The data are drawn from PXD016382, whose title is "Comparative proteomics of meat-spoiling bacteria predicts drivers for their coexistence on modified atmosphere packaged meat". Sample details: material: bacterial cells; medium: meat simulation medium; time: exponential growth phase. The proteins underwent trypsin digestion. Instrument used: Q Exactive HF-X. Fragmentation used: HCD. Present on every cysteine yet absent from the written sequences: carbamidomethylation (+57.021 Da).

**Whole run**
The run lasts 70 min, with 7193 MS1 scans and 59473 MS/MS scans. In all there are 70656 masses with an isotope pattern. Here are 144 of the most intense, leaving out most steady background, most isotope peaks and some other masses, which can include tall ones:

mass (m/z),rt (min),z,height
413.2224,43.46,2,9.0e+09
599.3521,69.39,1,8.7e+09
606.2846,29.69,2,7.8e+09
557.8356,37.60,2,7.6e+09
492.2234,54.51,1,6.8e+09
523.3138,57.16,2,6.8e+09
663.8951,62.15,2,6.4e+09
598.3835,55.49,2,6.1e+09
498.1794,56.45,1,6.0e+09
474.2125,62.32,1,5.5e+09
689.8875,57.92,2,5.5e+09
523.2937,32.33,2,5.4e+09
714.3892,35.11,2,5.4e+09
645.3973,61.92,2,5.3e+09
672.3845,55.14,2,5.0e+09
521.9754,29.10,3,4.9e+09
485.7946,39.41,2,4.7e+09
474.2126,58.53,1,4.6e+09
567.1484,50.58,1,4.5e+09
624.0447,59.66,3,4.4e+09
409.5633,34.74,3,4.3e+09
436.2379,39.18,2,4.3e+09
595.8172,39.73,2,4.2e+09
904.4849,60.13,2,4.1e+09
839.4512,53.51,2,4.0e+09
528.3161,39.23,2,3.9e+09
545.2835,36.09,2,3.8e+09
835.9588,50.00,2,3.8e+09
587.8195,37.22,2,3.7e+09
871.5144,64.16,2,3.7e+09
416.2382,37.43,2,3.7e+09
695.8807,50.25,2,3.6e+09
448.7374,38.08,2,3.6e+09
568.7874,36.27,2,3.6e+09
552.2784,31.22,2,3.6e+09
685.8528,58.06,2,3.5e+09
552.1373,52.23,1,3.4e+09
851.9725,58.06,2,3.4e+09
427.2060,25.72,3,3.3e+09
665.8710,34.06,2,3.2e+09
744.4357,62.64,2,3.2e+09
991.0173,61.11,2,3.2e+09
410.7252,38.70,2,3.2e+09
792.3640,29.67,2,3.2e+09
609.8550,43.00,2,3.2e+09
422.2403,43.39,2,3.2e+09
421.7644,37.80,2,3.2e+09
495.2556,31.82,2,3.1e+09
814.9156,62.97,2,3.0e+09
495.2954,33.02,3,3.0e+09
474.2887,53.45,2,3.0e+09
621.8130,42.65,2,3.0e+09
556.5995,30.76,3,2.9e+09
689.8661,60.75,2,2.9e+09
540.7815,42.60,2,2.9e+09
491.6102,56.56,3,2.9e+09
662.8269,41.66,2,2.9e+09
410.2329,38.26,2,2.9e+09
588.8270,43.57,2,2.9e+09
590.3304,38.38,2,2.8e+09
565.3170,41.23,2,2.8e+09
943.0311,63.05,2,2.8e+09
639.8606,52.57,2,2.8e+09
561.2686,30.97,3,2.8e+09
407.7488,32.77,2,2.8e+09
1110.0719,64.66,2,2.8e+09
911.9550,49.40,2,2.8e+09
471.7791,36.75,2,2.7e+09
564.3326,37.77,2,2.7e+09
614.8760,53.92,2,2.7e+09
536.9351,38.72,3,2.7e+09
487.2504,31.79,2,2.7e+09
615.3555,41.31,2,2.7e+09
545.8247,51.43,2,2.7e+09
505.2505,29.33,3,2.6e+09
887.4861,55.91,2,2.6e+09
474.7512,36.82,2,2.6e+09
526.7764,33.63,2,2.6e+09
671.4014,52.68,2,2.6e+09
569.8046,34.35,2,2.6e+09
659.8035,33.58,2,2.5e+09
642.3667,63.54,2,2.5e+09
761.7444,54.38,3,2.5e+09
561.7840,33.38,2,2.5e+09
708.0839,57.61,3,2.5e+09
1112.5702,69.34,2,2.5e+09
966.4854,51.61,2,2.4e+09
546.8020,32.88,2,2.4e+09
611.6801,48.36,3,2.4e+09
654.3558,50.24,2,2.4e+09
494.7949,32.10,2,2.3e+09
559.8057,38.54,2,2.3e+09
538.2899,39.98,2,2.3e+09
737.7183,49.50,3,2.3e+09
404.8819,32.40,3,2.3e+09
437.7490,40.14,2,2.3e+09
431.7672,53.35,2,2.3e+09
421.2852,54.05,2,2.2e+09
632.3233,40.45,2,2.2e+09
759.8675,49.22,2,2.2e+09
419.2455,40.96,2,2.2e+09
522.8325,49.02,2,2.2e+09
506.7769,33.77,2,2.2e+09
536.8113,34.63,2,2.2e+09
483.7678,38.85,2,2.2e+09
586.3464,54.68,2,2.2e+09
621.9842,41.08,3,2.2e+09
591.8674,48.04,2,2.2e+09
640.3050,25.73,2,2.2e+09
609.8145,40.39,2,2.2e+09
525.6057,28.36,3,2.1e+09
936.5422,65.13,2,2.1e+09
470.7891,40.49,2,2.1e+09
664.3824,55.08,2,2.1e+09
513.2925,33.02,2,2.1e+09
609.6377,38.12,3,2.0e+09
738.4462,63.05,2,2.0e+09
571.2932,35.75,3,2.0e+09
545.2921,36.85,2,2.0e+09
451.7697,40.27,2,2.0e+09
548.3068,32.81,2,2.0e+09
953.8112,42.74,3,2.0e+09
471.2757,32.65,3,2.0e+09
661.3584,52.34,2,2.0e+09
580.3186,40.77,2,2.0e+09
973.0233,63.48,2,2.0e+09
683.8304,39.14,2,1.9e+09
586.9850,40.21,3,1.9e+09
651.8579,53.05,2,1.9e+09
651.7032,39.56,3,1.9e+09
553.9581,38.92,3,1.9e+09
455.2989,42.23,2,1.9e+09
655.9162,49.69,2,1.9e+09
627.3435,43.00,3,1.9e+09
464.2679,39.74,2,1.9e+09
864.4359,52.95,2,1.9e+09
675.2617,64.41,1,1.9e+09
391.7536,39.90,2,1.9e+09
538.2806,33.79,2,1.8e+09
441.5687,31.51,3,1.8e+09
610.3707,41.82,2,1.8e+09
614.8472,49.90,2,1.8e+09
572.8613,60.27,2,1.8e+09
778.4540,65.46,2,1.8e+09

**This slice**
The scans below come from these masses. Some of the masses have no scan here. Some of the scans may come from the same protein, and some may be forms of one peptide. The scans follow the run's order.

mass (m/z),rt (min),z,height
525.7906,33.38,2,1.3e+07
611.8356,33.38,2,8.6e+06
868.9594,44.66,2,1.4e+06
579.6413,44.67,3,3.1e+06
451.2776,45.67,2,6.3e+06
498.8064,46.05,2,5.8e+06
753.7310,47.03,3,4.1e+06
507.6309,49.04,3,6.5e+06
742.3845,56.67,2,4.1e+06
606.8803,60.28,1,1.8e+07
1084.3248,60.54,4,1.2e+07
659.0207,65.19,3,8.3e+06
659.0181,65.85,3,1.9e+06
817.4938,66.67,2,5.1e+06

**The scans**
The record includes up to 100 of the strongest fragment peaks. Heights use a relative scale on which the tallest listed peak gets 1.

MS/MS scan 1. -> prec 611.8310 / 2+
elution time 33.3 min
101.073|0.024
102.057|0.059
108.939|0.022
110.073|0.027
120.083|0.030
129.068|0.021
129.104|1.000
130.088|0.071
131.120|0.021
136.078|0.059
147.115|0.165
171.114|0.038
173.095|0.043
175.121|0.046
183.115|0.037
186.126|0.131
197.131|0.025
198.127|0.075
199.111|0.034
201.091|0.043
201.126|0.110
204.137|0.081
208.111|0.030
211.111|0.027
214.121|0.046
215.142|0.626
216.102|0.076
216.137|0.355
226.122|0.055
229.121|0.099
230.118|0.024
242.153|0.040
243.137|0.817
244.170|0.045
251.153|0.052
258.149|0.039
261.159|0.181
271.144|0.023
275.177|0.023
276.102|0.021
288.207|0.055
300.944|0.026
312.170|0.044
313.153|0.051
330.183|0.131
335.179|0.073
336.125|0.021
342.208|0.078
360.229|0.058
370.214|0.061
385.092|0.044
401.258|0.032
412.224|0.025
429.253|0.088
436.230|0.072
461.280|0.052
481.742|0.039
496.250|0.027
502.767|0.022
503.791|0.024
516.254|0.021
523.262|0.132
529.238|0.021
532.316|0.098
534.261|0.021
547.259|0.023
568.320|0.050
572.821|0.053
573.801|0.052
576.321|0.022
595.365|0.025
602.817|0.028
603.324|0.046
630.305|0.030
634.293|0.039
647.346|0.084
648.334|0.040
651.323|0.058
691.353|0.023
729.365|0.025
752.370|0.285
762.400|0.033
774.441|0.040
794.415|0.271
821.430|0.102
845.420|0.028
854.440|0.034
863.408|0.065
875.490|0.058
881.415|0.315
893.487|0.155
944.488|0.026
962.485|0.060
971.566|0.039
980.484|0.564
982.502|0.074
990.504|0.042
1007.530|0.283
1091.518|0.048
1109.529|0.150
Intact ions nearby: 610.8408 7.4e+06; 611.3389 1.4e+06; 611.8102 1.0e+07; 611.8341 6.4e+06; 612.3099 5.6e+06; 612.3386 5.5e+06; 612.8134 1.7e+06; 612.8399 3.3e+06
Leading candidate: SKNVFDATVNK
Chance of being right: 99%
Marked peaks: y1 (147.115); y2 (261.159); y3 (360.229); y4 (461.280); y5 (532.316); y6 (647.346); y7 (794.415); y8 (893.487); y9 (1007.530); y10 2+ (568.320); b2 (216.137); b3 (330.183); b4 (429.253); b5 (576.321); b6 (691.353); y1-H2O (129.104); y1-NH3 (130.088); y5-NH3 2+ (258.149); y9-NH3 (990.504); b2-H2O (198.127); b2-NH3 (199.111); b3-H2O (312.170); b3-NH3 (313.153); b4-NH3 (412.224); b8-H2O (845.420); a4 (401.258); prec-NH3 2+ (603.324); imm F (120.083)
Probable second peptide in the scan: IEVETQSTMGK, 2+, precursor 611.81. Ions: y2 (204.137); b2 (243.137); y3 (335.179); b3 (342.208); y4 (436.230); y5 (523.262); y6 (651.323); y7 (752.370); y8 (881.415); y9 (980.484); y10 (1109.529)

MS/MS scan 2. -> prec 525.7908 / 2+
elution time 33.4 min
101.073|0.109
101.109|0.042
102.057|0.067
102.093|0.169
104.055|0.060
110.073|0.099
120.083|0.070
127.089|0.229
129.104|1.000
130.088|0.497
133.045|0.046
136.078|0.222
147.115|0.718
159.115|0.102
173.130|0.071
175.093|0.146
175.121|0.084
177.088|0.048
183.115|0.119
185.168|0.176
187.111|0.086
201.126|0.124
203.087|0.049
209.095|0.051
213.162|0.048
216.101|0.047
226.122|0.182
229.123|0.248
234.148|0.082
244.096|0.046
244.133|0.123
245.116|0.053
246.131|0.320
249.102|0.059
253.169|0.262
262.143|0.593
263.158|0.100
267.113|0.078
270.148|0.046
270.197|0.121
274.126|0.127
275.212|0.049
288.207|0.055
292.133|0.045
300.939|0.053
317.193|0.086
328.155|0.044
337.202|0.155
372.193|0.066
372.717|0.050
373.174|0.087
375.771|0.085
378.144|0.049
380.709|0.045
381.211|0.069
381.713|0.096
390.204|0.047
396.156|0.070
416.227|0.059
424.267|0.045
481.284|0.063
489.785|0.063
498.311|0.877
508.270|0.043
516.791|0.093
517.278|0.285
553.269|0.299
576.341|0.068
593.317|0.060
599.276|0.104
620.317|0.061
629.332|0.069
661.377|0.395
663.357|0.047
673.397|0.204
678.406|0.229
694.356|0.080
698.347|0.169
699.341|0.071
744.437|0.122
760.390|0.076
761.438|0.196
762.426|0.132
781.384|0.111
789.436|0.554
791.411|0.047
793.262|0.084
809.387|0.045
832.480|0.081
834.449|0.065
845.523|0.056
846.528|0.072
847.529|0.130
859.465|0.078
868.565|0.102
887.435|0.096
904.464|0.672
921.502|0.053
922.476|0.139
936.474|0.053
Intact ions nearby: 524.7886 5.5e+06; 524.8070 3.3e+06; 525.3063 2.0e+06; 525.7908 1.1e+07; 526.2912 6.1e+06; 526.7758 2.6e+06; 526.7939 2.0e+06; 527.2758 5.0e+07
Leading candidate: LRLDYQDK
Chance of being right: 99%
Marked peaks: y1 (147.115); y2 (262.143); y3 (390.204); y4 (553.269); y6 (781.384); b2 (270.197); b4 (498.311); b5 (661.377); b6 (789.436); b7 (904.464); y1-H2O (129.104); y1-NH3 (130.088); y2-H2O (244.133); y2-NH3 (245.116); y3-H2O (372.193); y3-NH3 (373.174); b2-NH3 (253.169); b4-NH3 (481.284); b7-NH3 (887.435); a6 (761.438); prec-NH3 2+ (517.278); LD-CO internal (201.126); QD-CO internal (216.101); LD internal (229.123); QD internal (244.096); YQ internal (292.133); imm Q (101.073); imm K (101.109); imm Y (136.078)

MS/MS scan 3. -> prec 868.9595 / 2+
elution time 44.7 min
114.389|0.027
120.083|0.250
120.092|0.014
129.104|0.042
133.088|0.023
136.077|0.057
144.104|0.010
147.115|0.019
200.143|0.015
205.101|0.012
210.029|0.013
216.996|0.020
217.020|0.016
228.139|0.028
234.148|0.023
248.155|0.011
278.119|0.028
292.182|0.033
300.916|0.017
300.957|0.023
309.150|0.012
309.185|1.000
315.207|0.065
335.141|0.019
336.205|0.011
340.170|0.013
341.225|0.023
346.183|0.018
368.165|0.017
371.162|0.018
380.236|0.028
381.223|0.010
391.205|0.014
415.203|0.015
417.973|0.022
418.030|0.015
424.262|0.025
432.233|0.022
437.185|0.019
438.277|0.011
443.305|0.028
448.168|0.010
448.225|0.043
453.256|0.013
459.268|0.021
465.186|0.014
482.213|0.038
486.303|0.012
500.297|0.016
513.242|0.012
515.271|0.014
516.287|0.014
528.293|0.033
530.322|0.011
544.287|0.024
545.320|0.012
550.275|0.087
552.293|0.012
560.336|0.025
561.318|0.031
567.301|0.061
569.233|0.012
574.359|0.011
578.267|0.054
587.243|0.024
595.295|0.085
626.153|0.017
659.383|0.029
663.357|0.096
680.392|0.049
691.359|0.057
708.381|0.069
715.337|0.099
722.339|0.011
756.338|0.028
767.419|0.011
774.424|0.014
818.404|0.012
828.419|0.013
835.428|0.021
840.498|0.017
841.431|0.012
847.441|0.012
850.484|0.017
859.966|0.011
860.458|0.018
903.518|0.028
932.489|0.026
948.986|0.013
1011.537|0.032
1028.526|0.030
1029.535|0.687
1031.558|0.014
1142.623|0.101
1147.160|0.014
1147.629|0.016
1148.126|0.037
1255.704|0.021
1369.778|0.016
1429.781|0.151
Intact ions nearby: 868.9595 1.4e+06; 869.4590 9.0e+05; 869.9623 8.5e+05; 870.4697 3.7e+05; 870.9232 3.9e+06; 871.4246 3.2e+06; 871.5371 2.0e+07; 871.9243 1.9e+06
Leading candidate: FGYNLLPSADSEKPAK
Chance of being right: 99%
Marked peaks: y1 (147.115); y3 (315.207); y4 (443.305); y6 (659.383); y9 (932.489); y10 (1029.535); y10 2+ (515.271); y11 (1142.623); y12 (1255.704); b2 (205.101); b3 (368.165); b4 (482.213); b5 (595.295); b6 (708.381); y1-H2O (129.104); y2-H2O (200.143); y8-NH3 (828.419); b4-NH3 (465.186); b5-NH3 (578.267); b6-NH3 (691.359); a3 (340.170); a5 (567.301); GYN internal (335.141); NLL internal (341.225); PSAD internal (371.162); YNL internal (391.205); NLLP internal (438.277); GYNL internal (448.225); imm F (120.083); imm Y (136.077)

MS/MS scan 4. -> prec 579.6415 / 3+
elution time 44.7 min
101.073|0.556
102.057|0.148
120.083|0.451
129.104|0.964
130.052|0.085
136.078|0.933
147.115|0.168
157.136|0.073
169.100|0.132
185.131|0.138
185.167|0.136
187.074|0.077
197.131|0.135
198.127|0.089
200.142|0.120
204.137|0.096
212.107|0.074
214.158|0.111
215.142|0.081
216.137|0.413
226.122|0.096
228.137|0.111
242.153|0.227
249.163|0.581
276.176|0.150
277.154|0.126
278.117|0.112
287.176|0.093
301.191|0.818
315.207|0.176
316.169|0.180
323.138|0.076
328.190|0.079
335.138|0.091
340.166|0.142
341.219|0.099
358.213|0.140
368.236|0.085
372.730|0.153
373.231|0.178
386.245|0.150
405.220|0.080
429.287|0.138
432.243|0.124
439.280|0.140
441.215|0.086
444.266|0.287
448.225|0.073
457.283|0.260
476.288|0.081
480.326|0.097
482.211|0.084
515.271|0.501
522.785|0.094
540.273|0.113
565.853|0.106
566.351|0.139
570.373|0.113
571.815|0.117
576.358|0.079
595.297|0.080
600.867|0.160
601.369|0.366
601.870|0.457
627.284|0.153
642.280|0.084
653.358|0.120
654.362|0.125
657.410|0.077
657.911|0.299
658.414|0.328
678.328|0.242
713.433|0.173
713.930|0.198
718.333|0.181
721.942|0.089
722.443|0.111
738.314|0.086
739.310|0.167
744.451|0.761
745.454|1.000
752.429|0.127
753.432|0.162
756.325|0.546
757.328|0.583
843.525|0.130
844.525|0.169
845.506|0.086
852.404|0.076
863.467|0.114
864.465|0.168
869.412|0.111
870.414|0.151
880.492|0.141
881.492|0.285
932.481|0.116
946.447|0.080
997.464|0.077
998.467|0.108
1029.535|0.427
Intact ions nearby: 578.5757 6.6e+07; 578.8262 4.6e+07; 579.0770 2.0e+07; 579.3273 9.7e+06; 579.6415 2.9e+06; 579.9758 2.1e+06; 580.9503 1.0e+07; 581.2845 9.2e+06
The same neutral mass as scan 3, at another charge and at about the same time. Recurring here: that scan's b4, b5, y1, y3, y9, y10 and y10 2+.
Leading candidate: FGYNLLPSADSEKPAK
Chance of being right: 90%
Marked peaks: y1 (147.115); y3 (315.207); y9 (932.481); y10 (1029.535); y10 2+ (515.271); y11 2+ (571.815); b4 (482.211); b5 (595.297); y1-H2O (129.104); y2-H2O (200.142); a3 (340.166); imm E (102.057); imm F (120.083); imm Y (136.078)

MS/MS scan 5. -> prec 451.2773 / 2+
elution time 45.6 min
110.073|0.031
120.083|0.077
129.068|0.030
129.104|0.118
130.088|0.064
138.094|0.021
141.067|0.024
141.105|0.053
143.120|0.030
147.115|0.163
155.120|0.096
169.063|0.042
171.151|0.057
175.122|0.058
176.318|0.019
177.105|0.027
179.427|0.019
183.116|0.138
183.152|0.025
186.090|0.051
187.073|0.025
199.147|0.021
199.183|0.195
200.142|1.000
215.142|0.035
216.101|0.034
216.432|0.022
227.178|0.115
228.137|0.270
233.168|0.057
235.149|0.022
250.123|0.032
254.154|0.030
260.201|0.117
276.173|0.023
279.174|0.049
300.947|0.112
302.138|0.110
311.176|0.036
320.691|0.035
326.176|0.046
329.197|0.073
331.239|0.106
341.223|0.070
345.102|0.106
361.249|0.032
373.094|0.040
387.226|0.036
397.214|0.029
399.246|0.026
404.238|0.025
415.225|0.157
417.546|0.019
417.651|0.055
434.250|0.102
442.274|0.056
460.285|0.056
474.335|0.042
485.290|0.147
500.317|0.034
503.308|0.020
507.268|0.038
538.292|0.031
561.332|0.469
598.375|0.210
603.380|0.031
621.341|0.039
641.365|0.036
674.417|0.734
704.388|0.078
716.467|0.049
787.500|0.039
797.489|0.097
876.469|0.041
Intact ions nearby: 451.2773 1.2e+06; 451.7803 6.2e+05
Leading candidate: NLITEAIK
Chance of being right: 99%
Marked peaks: y1 (147.115); y2 (260.201); y3 (331.239); y4 (460.285); y5 (561.332); y6 (674.417); y7 (787.500); b2 (228.137); b3 (341.223); b4 (442.274); y1-H2O (129.104); y1-NH3 (130.088); y6-NH3 2+ (329.197); a2 (200.142); LI-CO internal (199.183); IT internal (215.142); LI internal (227.178); TEA internal (302.138); ITEA internal (415.225)

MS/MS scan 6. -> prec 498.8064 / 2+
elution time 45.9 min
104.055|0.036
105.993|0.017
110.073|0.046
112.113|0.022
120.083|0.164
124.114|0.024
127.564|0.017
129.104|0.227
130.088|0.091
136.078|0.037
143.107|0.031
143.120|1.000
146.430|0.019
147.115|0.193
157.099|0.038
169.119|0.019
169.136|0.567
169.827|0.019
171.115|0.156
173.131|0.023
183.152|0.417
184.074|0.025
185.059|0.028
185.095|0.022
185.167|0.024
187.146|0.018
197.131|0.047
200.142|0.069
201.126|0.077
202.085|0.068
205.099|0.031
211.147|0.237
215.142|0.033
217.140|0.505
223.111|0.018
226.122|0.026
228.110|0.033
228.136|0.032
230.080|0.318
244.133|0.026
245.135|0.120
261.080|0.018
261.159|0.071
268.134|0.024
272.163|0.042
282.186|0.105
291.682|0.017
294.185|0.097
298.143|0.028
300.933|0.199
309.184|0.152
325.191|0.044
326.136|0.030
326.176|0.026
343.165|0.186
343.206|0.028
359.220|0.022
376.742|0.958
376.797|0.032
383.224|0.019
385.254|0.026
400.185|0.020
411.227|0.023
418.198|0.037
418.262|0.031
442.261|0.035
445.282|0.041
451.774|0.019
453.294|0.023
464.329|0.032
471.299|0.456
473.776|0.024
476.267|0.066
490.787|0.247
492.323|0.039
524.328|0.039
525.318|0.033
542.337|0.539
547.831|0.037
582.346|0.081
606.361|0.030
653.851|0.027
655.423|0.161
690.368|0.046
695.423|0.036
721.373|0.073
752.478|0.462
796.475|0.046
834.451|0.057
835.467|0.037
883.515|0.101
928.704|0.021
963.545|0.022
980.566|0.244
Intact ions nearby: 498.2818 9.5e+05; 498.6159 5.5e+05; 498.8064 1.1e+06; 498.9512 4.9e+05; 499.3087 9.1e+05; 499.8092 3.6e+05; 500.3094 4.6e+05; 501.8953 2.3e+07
Leading candidate: LMPIAPLNK
Chance of being right: 99%
Marked peaks: y1 (147.115); y2 (261.159); y4 (471.299); y5 (542.337); y6 (655.423); y7 (752.478); y7 2+ (376.742); y8 (883.515); y8 2+ (442.261); b2 (245.135); y1-H2O (129.104); y1-NH3 (130.088); y2-NH3 (244.133); a2 (217.140); PIA internal (282.186); PLN internal (325.191); PIAPL internal (492.323); imm M (104.055)

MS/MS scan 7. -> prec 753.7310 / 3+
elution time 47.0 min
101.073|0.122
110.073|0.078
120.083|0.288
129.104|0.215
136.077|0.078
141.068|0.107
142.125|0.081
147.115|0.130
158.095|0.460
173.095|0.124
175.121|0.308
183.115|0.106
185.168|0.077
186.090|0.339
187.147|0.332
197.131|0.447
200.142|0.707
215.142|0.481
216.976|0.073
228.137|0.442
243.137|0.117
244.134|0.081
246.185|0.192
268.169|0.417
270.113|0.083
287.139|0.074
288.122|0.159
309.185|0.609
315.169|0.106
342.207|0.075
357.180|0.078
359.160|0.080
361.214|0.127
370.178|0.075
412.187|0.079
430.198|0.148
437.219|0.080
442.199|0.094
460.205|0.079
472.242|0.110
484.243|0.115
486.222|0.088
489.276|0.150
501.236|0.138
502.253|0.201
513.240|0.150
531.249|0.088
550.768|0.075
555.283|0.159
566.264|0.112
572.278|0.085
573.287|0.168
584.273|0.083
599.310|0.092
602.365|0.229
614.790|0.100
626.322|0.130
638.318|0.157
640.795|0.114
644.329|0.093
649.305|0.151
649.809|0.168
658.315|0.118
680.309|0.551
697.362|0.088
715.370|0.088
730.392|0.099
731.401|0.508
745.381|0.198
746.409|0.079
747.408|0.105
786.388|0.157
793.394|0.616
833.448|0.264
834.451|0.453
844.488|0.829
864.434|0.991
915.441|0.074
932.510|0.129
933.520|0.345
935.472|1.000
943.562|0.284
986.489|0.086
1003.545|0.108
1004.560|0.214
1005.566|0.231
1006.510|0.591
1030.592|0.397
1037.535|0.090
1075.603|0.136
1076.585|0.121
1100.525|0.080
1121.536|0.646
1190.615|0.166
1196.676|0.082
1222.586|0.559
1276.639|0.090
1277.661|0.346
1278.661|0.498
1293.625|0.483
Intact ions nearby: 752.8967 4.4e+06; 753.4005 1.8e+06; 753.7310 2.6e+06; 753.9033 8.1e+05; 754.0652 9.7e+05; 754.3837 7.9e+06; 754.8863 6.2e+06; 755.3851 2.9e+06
Leading candidate: NATTIHFSNNQSVIEIQDVK isolated at M+1
Chance of being right: 99%
Marked peaks: y1 (147.115); y2 (246.185); y3 (361.214); y4 (489.276); y5 (602.365); y6 (731.401); y7 (844.488); y8 (943.562); y9 (1030.592); b2 (186.090); b3 (287.139); b9 (986.489); b10 (1100.525); b10 2+ (550.768); b12 2+ (658.315); y1-H2O (129.104); y4-NH3 (472.242); b3-NH3 (270.113); b4-H2O (370.178); b5-NH3 (484.243); b12-H2O 2+ (649.305); a2 (158.095); QSV internal (315.169); VIE internal (342.207); IQD internal (357.180); imm Q (101.073); imm H (110.073); imm F (120.083); b12-H2O 2+ isotope (649.809)

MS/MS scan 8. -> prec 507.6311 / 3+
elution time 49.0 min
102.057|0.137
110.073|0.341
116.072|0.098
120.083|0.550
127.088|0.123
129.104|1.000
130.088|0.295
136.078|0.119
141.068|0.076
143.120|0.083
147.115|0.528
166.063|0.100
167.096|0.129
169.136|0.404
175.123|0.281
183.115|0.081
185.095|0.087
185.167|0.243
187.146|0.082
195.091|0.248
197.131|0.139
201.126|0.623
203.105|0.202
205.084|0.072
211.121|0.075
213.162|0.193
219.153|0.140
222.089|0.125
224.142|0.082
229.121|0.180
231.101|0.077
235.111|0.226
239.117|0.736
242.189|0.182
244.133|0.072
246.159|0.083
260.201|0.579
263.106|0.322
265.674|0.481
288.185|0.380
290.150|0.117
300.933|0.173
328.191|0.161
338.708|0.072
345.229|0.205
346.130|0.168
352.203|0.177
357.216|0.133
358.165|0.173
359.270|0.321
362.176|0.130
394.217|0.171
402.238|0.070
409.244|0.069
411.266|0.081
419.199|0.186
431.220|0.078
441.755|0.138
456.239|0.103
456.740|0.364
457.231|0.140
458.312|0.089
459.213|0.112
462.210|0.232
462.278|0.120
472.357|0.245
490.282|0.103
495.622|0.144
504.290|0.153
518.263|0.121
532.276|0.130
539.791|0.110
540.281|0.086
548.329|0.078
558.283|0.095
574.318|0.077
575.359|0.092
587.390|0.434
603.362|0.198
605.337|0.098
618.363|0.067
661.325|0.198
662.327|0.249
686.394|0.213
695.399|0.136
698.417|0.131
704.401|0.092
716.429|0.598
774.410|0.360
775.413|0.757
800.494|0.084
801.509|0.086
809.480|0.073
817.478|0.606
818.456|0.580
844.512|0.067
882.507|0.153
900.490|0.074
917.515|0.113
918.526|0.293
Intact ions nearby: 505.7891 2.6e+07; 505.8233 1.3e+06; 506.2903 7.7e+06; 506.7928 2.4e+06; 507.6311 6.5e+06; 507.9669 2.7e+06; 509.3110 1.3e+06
Leading candidate: IKDFVTTEDIVLK
Chance of being right: 99%
Marked peaks: y1 (147.115); y2 (260.201); y3 (359.270); y4 (472.357); y5 (587.390); y6 (716.429); y7 (817.478); y7 2+ (409.244); y8 (918.526); b2 (242.189); b3 (357.216); b4 (504.290); b5 (603.362); b6 (704.401); y1-H2O (129.104); y1-NH3 (130.088); y6-H2O (698.417); y10-NH3 2+ (574.318); y12-H2O 2+ (695.399); b4-NH3 2+ (244.133); b6-H2O (686.394); a5 (575.359); DIV internal (328.191); TED internal (346.130); EDI internal (358.165); DFV internal (362.176); VTTE internal (431.220); TEDI internal (459.213); imm E (102.057); imm F (120.083)

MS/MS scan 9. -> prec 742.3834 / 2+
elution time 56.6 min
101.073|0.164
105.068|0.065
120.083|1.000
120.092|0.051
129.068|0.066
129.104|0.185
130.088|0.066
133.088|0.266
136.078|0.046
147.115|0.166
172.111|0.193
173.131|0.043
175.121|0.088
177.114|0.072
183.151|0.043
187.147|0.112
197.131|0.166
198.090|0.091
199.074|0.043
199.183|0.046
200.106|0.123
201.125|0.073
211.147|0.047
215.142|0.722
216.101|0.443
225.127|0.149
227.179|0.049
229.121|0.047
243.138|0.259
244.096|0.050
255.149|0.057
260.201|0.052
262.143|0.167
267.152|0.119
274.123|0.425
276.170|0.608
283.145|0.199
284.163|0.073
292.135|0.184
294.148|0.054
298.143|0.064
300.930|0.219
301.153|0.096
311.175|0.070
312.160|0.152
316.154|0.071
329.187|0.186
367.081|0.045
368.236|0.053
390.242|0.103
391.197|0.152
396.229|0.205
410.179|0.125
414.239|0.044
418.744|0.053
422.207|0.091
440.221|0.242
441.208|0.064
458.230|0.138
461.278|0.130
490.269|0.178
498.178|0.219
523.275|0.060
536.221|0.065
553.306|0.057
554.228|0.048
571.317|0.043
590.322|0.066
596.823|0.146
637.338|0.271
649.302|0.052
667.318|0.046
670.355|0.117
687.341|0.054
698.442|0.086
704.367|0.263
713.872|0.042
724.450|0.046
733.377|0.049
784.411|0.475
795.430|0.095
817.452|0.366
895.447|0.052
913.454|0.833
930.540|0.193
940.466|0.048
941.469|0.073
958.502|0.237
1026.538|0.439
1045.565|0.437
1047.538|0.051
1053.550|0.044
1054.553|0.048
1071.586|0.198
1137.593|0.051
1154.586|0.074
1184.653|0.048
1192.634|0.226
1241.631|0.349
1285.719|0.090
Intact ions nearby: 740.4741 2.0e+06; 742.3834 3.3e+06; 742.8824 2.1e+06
Leading candidate: EISQIEFFVDTR
Chance of being right: 99%
Marked peaks: y1 (175.121); y2 (276.170); y3 (391.197); y4 (490.269); y5 (637.338); y6 (784.411); y7 (913.454); y8 (1026.538); y10 (1241.631); b2 (243.138); b4 (458.230); b5 (571.317); y7-H2O (895.447); b2-H2O (225.127); b3-H2O (312.160); b4-H2O (440.221); b4-NH3 (441.208); b5-H2O (553.306); a2 (215.142); prec-H2O 2+ (733.377); IS-CO internal (173.131); SQ-H2O internal (198.090); IS internal (201.125); SQ internal (216.101); VDT-H2O internal (298.143); ISQ-H2O internal (311.175); VDT internal (316.154); ISQ internal (329.187); imm Q (101.073); imm F (120.083)
Probable second peptide in the scan: GSFFDLLNEAKDK, 2+, precursor 742.38. Ions: y1 (147.115); y2 (262.143); b3 (292.135); y3 (390.242); y4 (461.278); b5 (554.228); y5 (590.322); b6 (667.318); y6 (704.367); y7 (817.452); y8 (930.540); y9 (1045.565); y10 (1192.634)

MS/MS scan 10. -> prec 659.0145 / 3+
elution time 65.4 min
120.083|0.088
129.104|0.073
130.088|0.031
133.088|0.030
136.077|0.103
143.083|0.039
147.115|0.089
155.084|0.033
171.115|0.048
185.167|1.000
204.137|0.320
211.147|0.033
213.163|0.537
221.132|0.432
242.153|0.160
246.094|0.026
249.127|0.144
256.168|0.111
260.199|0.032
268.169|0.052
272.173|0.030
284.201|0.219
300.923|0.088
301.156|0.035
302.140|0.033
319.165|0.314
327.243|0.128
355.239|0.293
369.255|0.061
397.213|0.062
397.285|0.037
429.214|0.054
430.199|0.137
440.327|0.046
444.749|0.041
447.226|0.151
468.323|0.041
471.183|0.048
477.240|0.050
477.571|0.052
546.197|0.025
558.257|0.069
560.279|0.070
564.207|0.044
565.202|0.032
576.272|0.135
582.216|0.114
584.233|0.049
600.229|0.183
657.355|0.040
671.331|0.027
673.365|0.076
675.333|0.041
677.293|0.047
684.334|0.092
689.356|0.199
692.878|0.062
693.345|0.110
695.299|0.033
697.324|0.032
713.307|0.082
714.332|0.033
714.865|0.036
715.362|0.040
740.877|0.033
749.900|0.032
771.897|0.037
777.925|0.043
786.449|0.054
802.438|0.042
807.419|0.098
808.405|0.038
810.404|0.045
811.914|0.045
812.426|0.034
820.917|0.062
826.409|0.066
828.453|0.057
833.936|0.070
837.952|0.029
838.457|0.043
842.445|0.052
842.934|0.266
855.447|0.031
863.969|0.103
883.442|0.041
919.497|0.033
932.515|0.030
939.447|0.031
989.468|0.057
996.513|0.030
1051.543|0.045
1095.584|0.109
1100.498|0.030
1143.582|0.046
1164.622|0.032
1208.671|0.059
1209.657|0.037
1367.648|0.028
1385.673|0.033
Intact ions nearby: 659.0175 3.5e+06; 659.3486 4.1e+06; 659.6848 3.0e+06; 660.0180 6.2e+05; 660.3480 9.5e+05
Leading candidate: TM[Oxidation]ATGIAGLSVTVDSLSAIK, carrying an aluminium ion in place of three protons (+23.958 Da) at an undetermined site
Chance of being right: 30%
Close rivals: other (confidence 70%)
Marked peaks: y1 (147.115); y2 (260.199); y11 (1143.582); y13 2+ (657.355); y14 2+ (692.878); y16 2+ (777.925); y17 2+ (828.453); y18 2+ (863.969); y1-H2O (129.104); y1-NH3 (130.088); y18-NH3 2+ (855.447)

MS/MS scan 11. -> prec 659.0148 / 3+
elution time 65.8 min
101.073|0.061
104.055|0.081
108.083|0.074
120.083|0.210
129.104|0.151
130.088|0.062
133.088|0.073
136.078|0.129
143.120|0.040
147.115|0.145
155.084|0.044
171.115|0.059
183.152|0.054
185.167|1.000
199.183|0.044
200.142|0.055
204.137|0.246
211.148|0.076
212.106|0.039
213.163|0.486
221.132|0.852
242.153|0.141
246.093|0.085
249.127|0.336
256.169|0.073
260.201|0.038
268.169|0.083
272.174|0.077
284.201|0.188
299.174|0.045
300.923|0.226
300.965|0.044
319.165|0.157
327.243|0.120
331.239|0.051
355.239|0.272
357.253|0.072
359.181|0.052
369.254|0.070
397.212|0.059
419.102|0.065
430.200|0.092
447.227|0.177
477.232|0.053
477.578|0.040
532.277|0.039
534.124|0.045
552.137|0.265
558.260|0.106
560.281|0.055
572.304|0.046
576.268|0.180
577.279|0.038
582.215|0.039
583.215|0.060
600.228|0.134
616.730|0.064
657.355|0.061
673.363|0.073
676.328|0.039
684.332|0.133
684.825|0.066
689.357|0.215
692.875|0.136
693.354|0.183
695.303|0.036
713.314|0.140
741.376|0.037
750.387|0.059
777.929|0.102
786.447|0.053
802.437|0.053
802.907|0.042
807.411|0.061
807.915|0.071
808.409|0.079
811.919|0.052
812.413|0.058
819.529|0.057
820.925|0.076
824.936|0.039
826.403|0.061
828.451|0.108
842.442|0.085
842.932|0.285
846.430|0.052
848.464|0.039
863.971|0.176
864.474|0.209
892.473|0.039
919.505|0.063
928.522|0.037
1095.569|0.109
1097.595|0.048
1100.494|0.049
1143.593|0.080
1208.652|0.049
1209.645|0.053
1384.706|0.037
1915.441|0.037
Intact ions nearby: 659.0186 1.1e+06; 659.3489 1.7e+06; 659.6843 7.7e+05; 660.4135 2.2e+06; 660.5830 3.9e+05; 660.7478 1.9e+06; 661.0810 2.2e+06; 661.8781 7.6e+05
Leading candidate: TM[Oxidation]ATGIAGLSVTVDSLSAIK, carrying an aluminium ion in place of three protons (+23.958 Da) at an undetermined site
Chance of being right: 40%
Close rivals: other (confidence 60%)
Marked peaks: y1 (147.115); y2 (260.201); y3 (331.239); y11 (1143.593); y11 2+ (572.304); y13 2+ (657.355); y14 2+ (692.875); y16 2+ (777.929); y17 2+ (828.451); y18 2+ (863.971); y1-H2O (129.104); y1-NH3 (130.088); imm M (104.055); y18 2+ isotope (864.474)

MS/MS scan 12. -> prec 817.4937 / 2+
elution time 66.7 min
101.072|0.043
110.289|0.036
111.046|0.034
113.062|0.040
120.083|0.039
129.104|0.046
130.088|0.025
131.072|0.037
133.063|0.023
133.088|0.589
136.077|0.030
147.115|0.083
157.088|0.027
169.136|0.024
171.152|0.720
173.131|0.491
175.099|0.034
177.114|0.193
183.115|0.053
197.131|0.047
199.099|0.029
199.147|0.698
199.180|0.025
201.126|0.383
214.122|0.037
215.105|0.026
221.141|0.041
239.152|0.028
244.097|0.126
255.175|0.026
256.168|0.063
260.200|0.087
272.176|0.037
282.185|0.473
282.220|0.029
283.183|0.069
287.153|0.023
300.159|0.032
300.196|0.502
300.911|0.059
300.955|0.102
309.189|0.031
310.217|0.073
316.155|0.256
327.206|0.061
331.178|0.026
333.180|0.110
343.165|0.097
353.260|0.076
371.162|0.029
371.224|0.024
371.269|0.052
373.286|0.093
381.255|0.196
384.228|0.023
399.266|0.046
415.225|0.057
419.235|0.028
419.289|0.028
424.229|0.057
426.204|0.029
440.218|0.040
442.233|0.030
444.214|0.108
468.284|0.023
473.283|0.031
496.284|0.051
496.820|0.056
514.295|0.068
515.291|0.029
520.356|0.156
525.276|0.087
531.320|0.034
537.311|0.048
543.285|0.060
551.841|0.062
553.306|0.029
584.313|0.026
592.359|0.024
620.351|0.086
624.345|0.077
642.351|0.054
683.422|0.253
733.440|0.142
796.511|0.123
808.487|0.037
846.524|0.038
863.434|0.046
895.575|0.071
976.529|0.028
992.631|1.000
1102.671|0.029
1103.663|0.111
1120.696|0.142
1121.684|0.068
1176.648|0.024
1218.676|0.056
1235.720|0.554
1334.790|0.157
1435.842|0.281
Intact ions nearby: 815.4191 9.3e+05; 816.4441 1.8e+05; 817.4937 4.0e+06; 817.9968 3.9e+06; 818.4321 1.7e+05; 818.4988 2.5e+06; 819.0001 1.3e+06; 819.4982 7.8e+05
Leading candidate: VVTVDQPVIYFLLK
Chance of being right: 99%
Marked peaks: y1 (147.115); y2 (260.200); y3 (373.286); y4 (520.356); y5 (683.422); y6 (796.511); y7 (895.575); y8 (992.631); y8 2+ (496.820); y9 (1120.696); y10 (1235.720); y11 (1334.790); y12 (1435.842); b2 (199.147); b3 (300.196); b4 (399.266); b5 (514.295); b6 (642.351); y1-H2O (129.104); y1-NH3 (130.088); y9-NH3 (1103.663); b3-H2O (282.185); b4-H2O (381.255); b5-H2O (496.284); b6-H2O (624.345); a2 (171.152); a4 (371.269); prec-H2O 2+ (808.487); PV-CO internal (169.136); VT-CO internal (173.131); VT-H2O internal (183.115); PV internal (197.131); VT internal (201.126); VD internal (215.105); DQ internal (244.097); PVI internal (310.217); TVD internal (316.155); VDQ internal (343.165); VTVD internal (415.225); IYF internal (424.229); VDQP internal (440.218); TVDQ internal (444.214); PVIY internal (473.283); IYFL internal (537.311); PVIYF internal (620.351); PVIYFL internal (733.440); imm Q (101.072); imm F (120.083); imm Y (136.077)

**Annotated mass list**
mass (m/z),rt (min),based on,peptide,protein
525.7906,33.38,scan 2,LRLDYQDK,Uncharacterized protein (A0A7Z8CXN1)
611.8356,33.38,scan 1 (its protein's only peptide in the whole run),SKNVFDATVNK,Uncharacterized protein (A0AAW8REM3) (rests on one peptide)
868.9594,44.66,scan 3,FGYNLLPSADSEKPAK,Uncharacterized protein (A0A7Z8CXN1)
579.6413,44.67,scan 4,FGYNLLPSADSEKPAK,Uncharacterized protein (A0A7Z8CXN1)
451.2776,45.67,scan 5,NLITEAIK,Uncharacterized protein (A0A7Z8CXN1)
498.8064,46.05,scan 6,LMPIAPLNK,Uncharacterized protein (A0A7Z8CXN1)
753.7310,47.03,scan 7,NATTIHFSNNQSVIEIQDVK isolated at M+1,Uncharacterized protein (A0A7Z8CXN1)
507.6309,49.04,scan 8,IKDFVTTEDIVLK,Uncharacterized protein (A0A7Z8CXN1)
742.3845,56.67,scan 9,EISQIEFFVDTR,Uncharacterized protein (A0A7Z8CXN1)
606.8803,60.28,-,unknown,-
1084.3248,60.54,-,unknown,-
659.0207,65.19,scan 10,TM[Oxidation]ATGIAGLSVTVDSLSAIK with an aluminium ion in place of three protons (+23.958 Da) (unlocalised) (only a guess),"pflB, if the peptide is right"
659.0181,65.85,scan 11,"TM[Oxidation]ATGIAGLSVTVDSLSAIK, carrying an aluminium ion in place of three protons (+23.958 Da) at an undetermined site (only a guess)","pflB, if the peptide is right"
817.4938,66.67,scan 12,VVTVDQPVIYFLLK,Uncharacterized protein (A0A7Z8CXN1)

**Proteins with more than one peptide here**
- Scans 2, 3, 4, 5, 6, 7, 8, 9 and 12: 8 peptides of Uncharacterized protein (CKN69_09365, A0A7Z8CXN1). These scans cover residues 12-31, 34-47, 88-95, 132-147, 160-171, 193-201 and 215-235 of its 271 residues.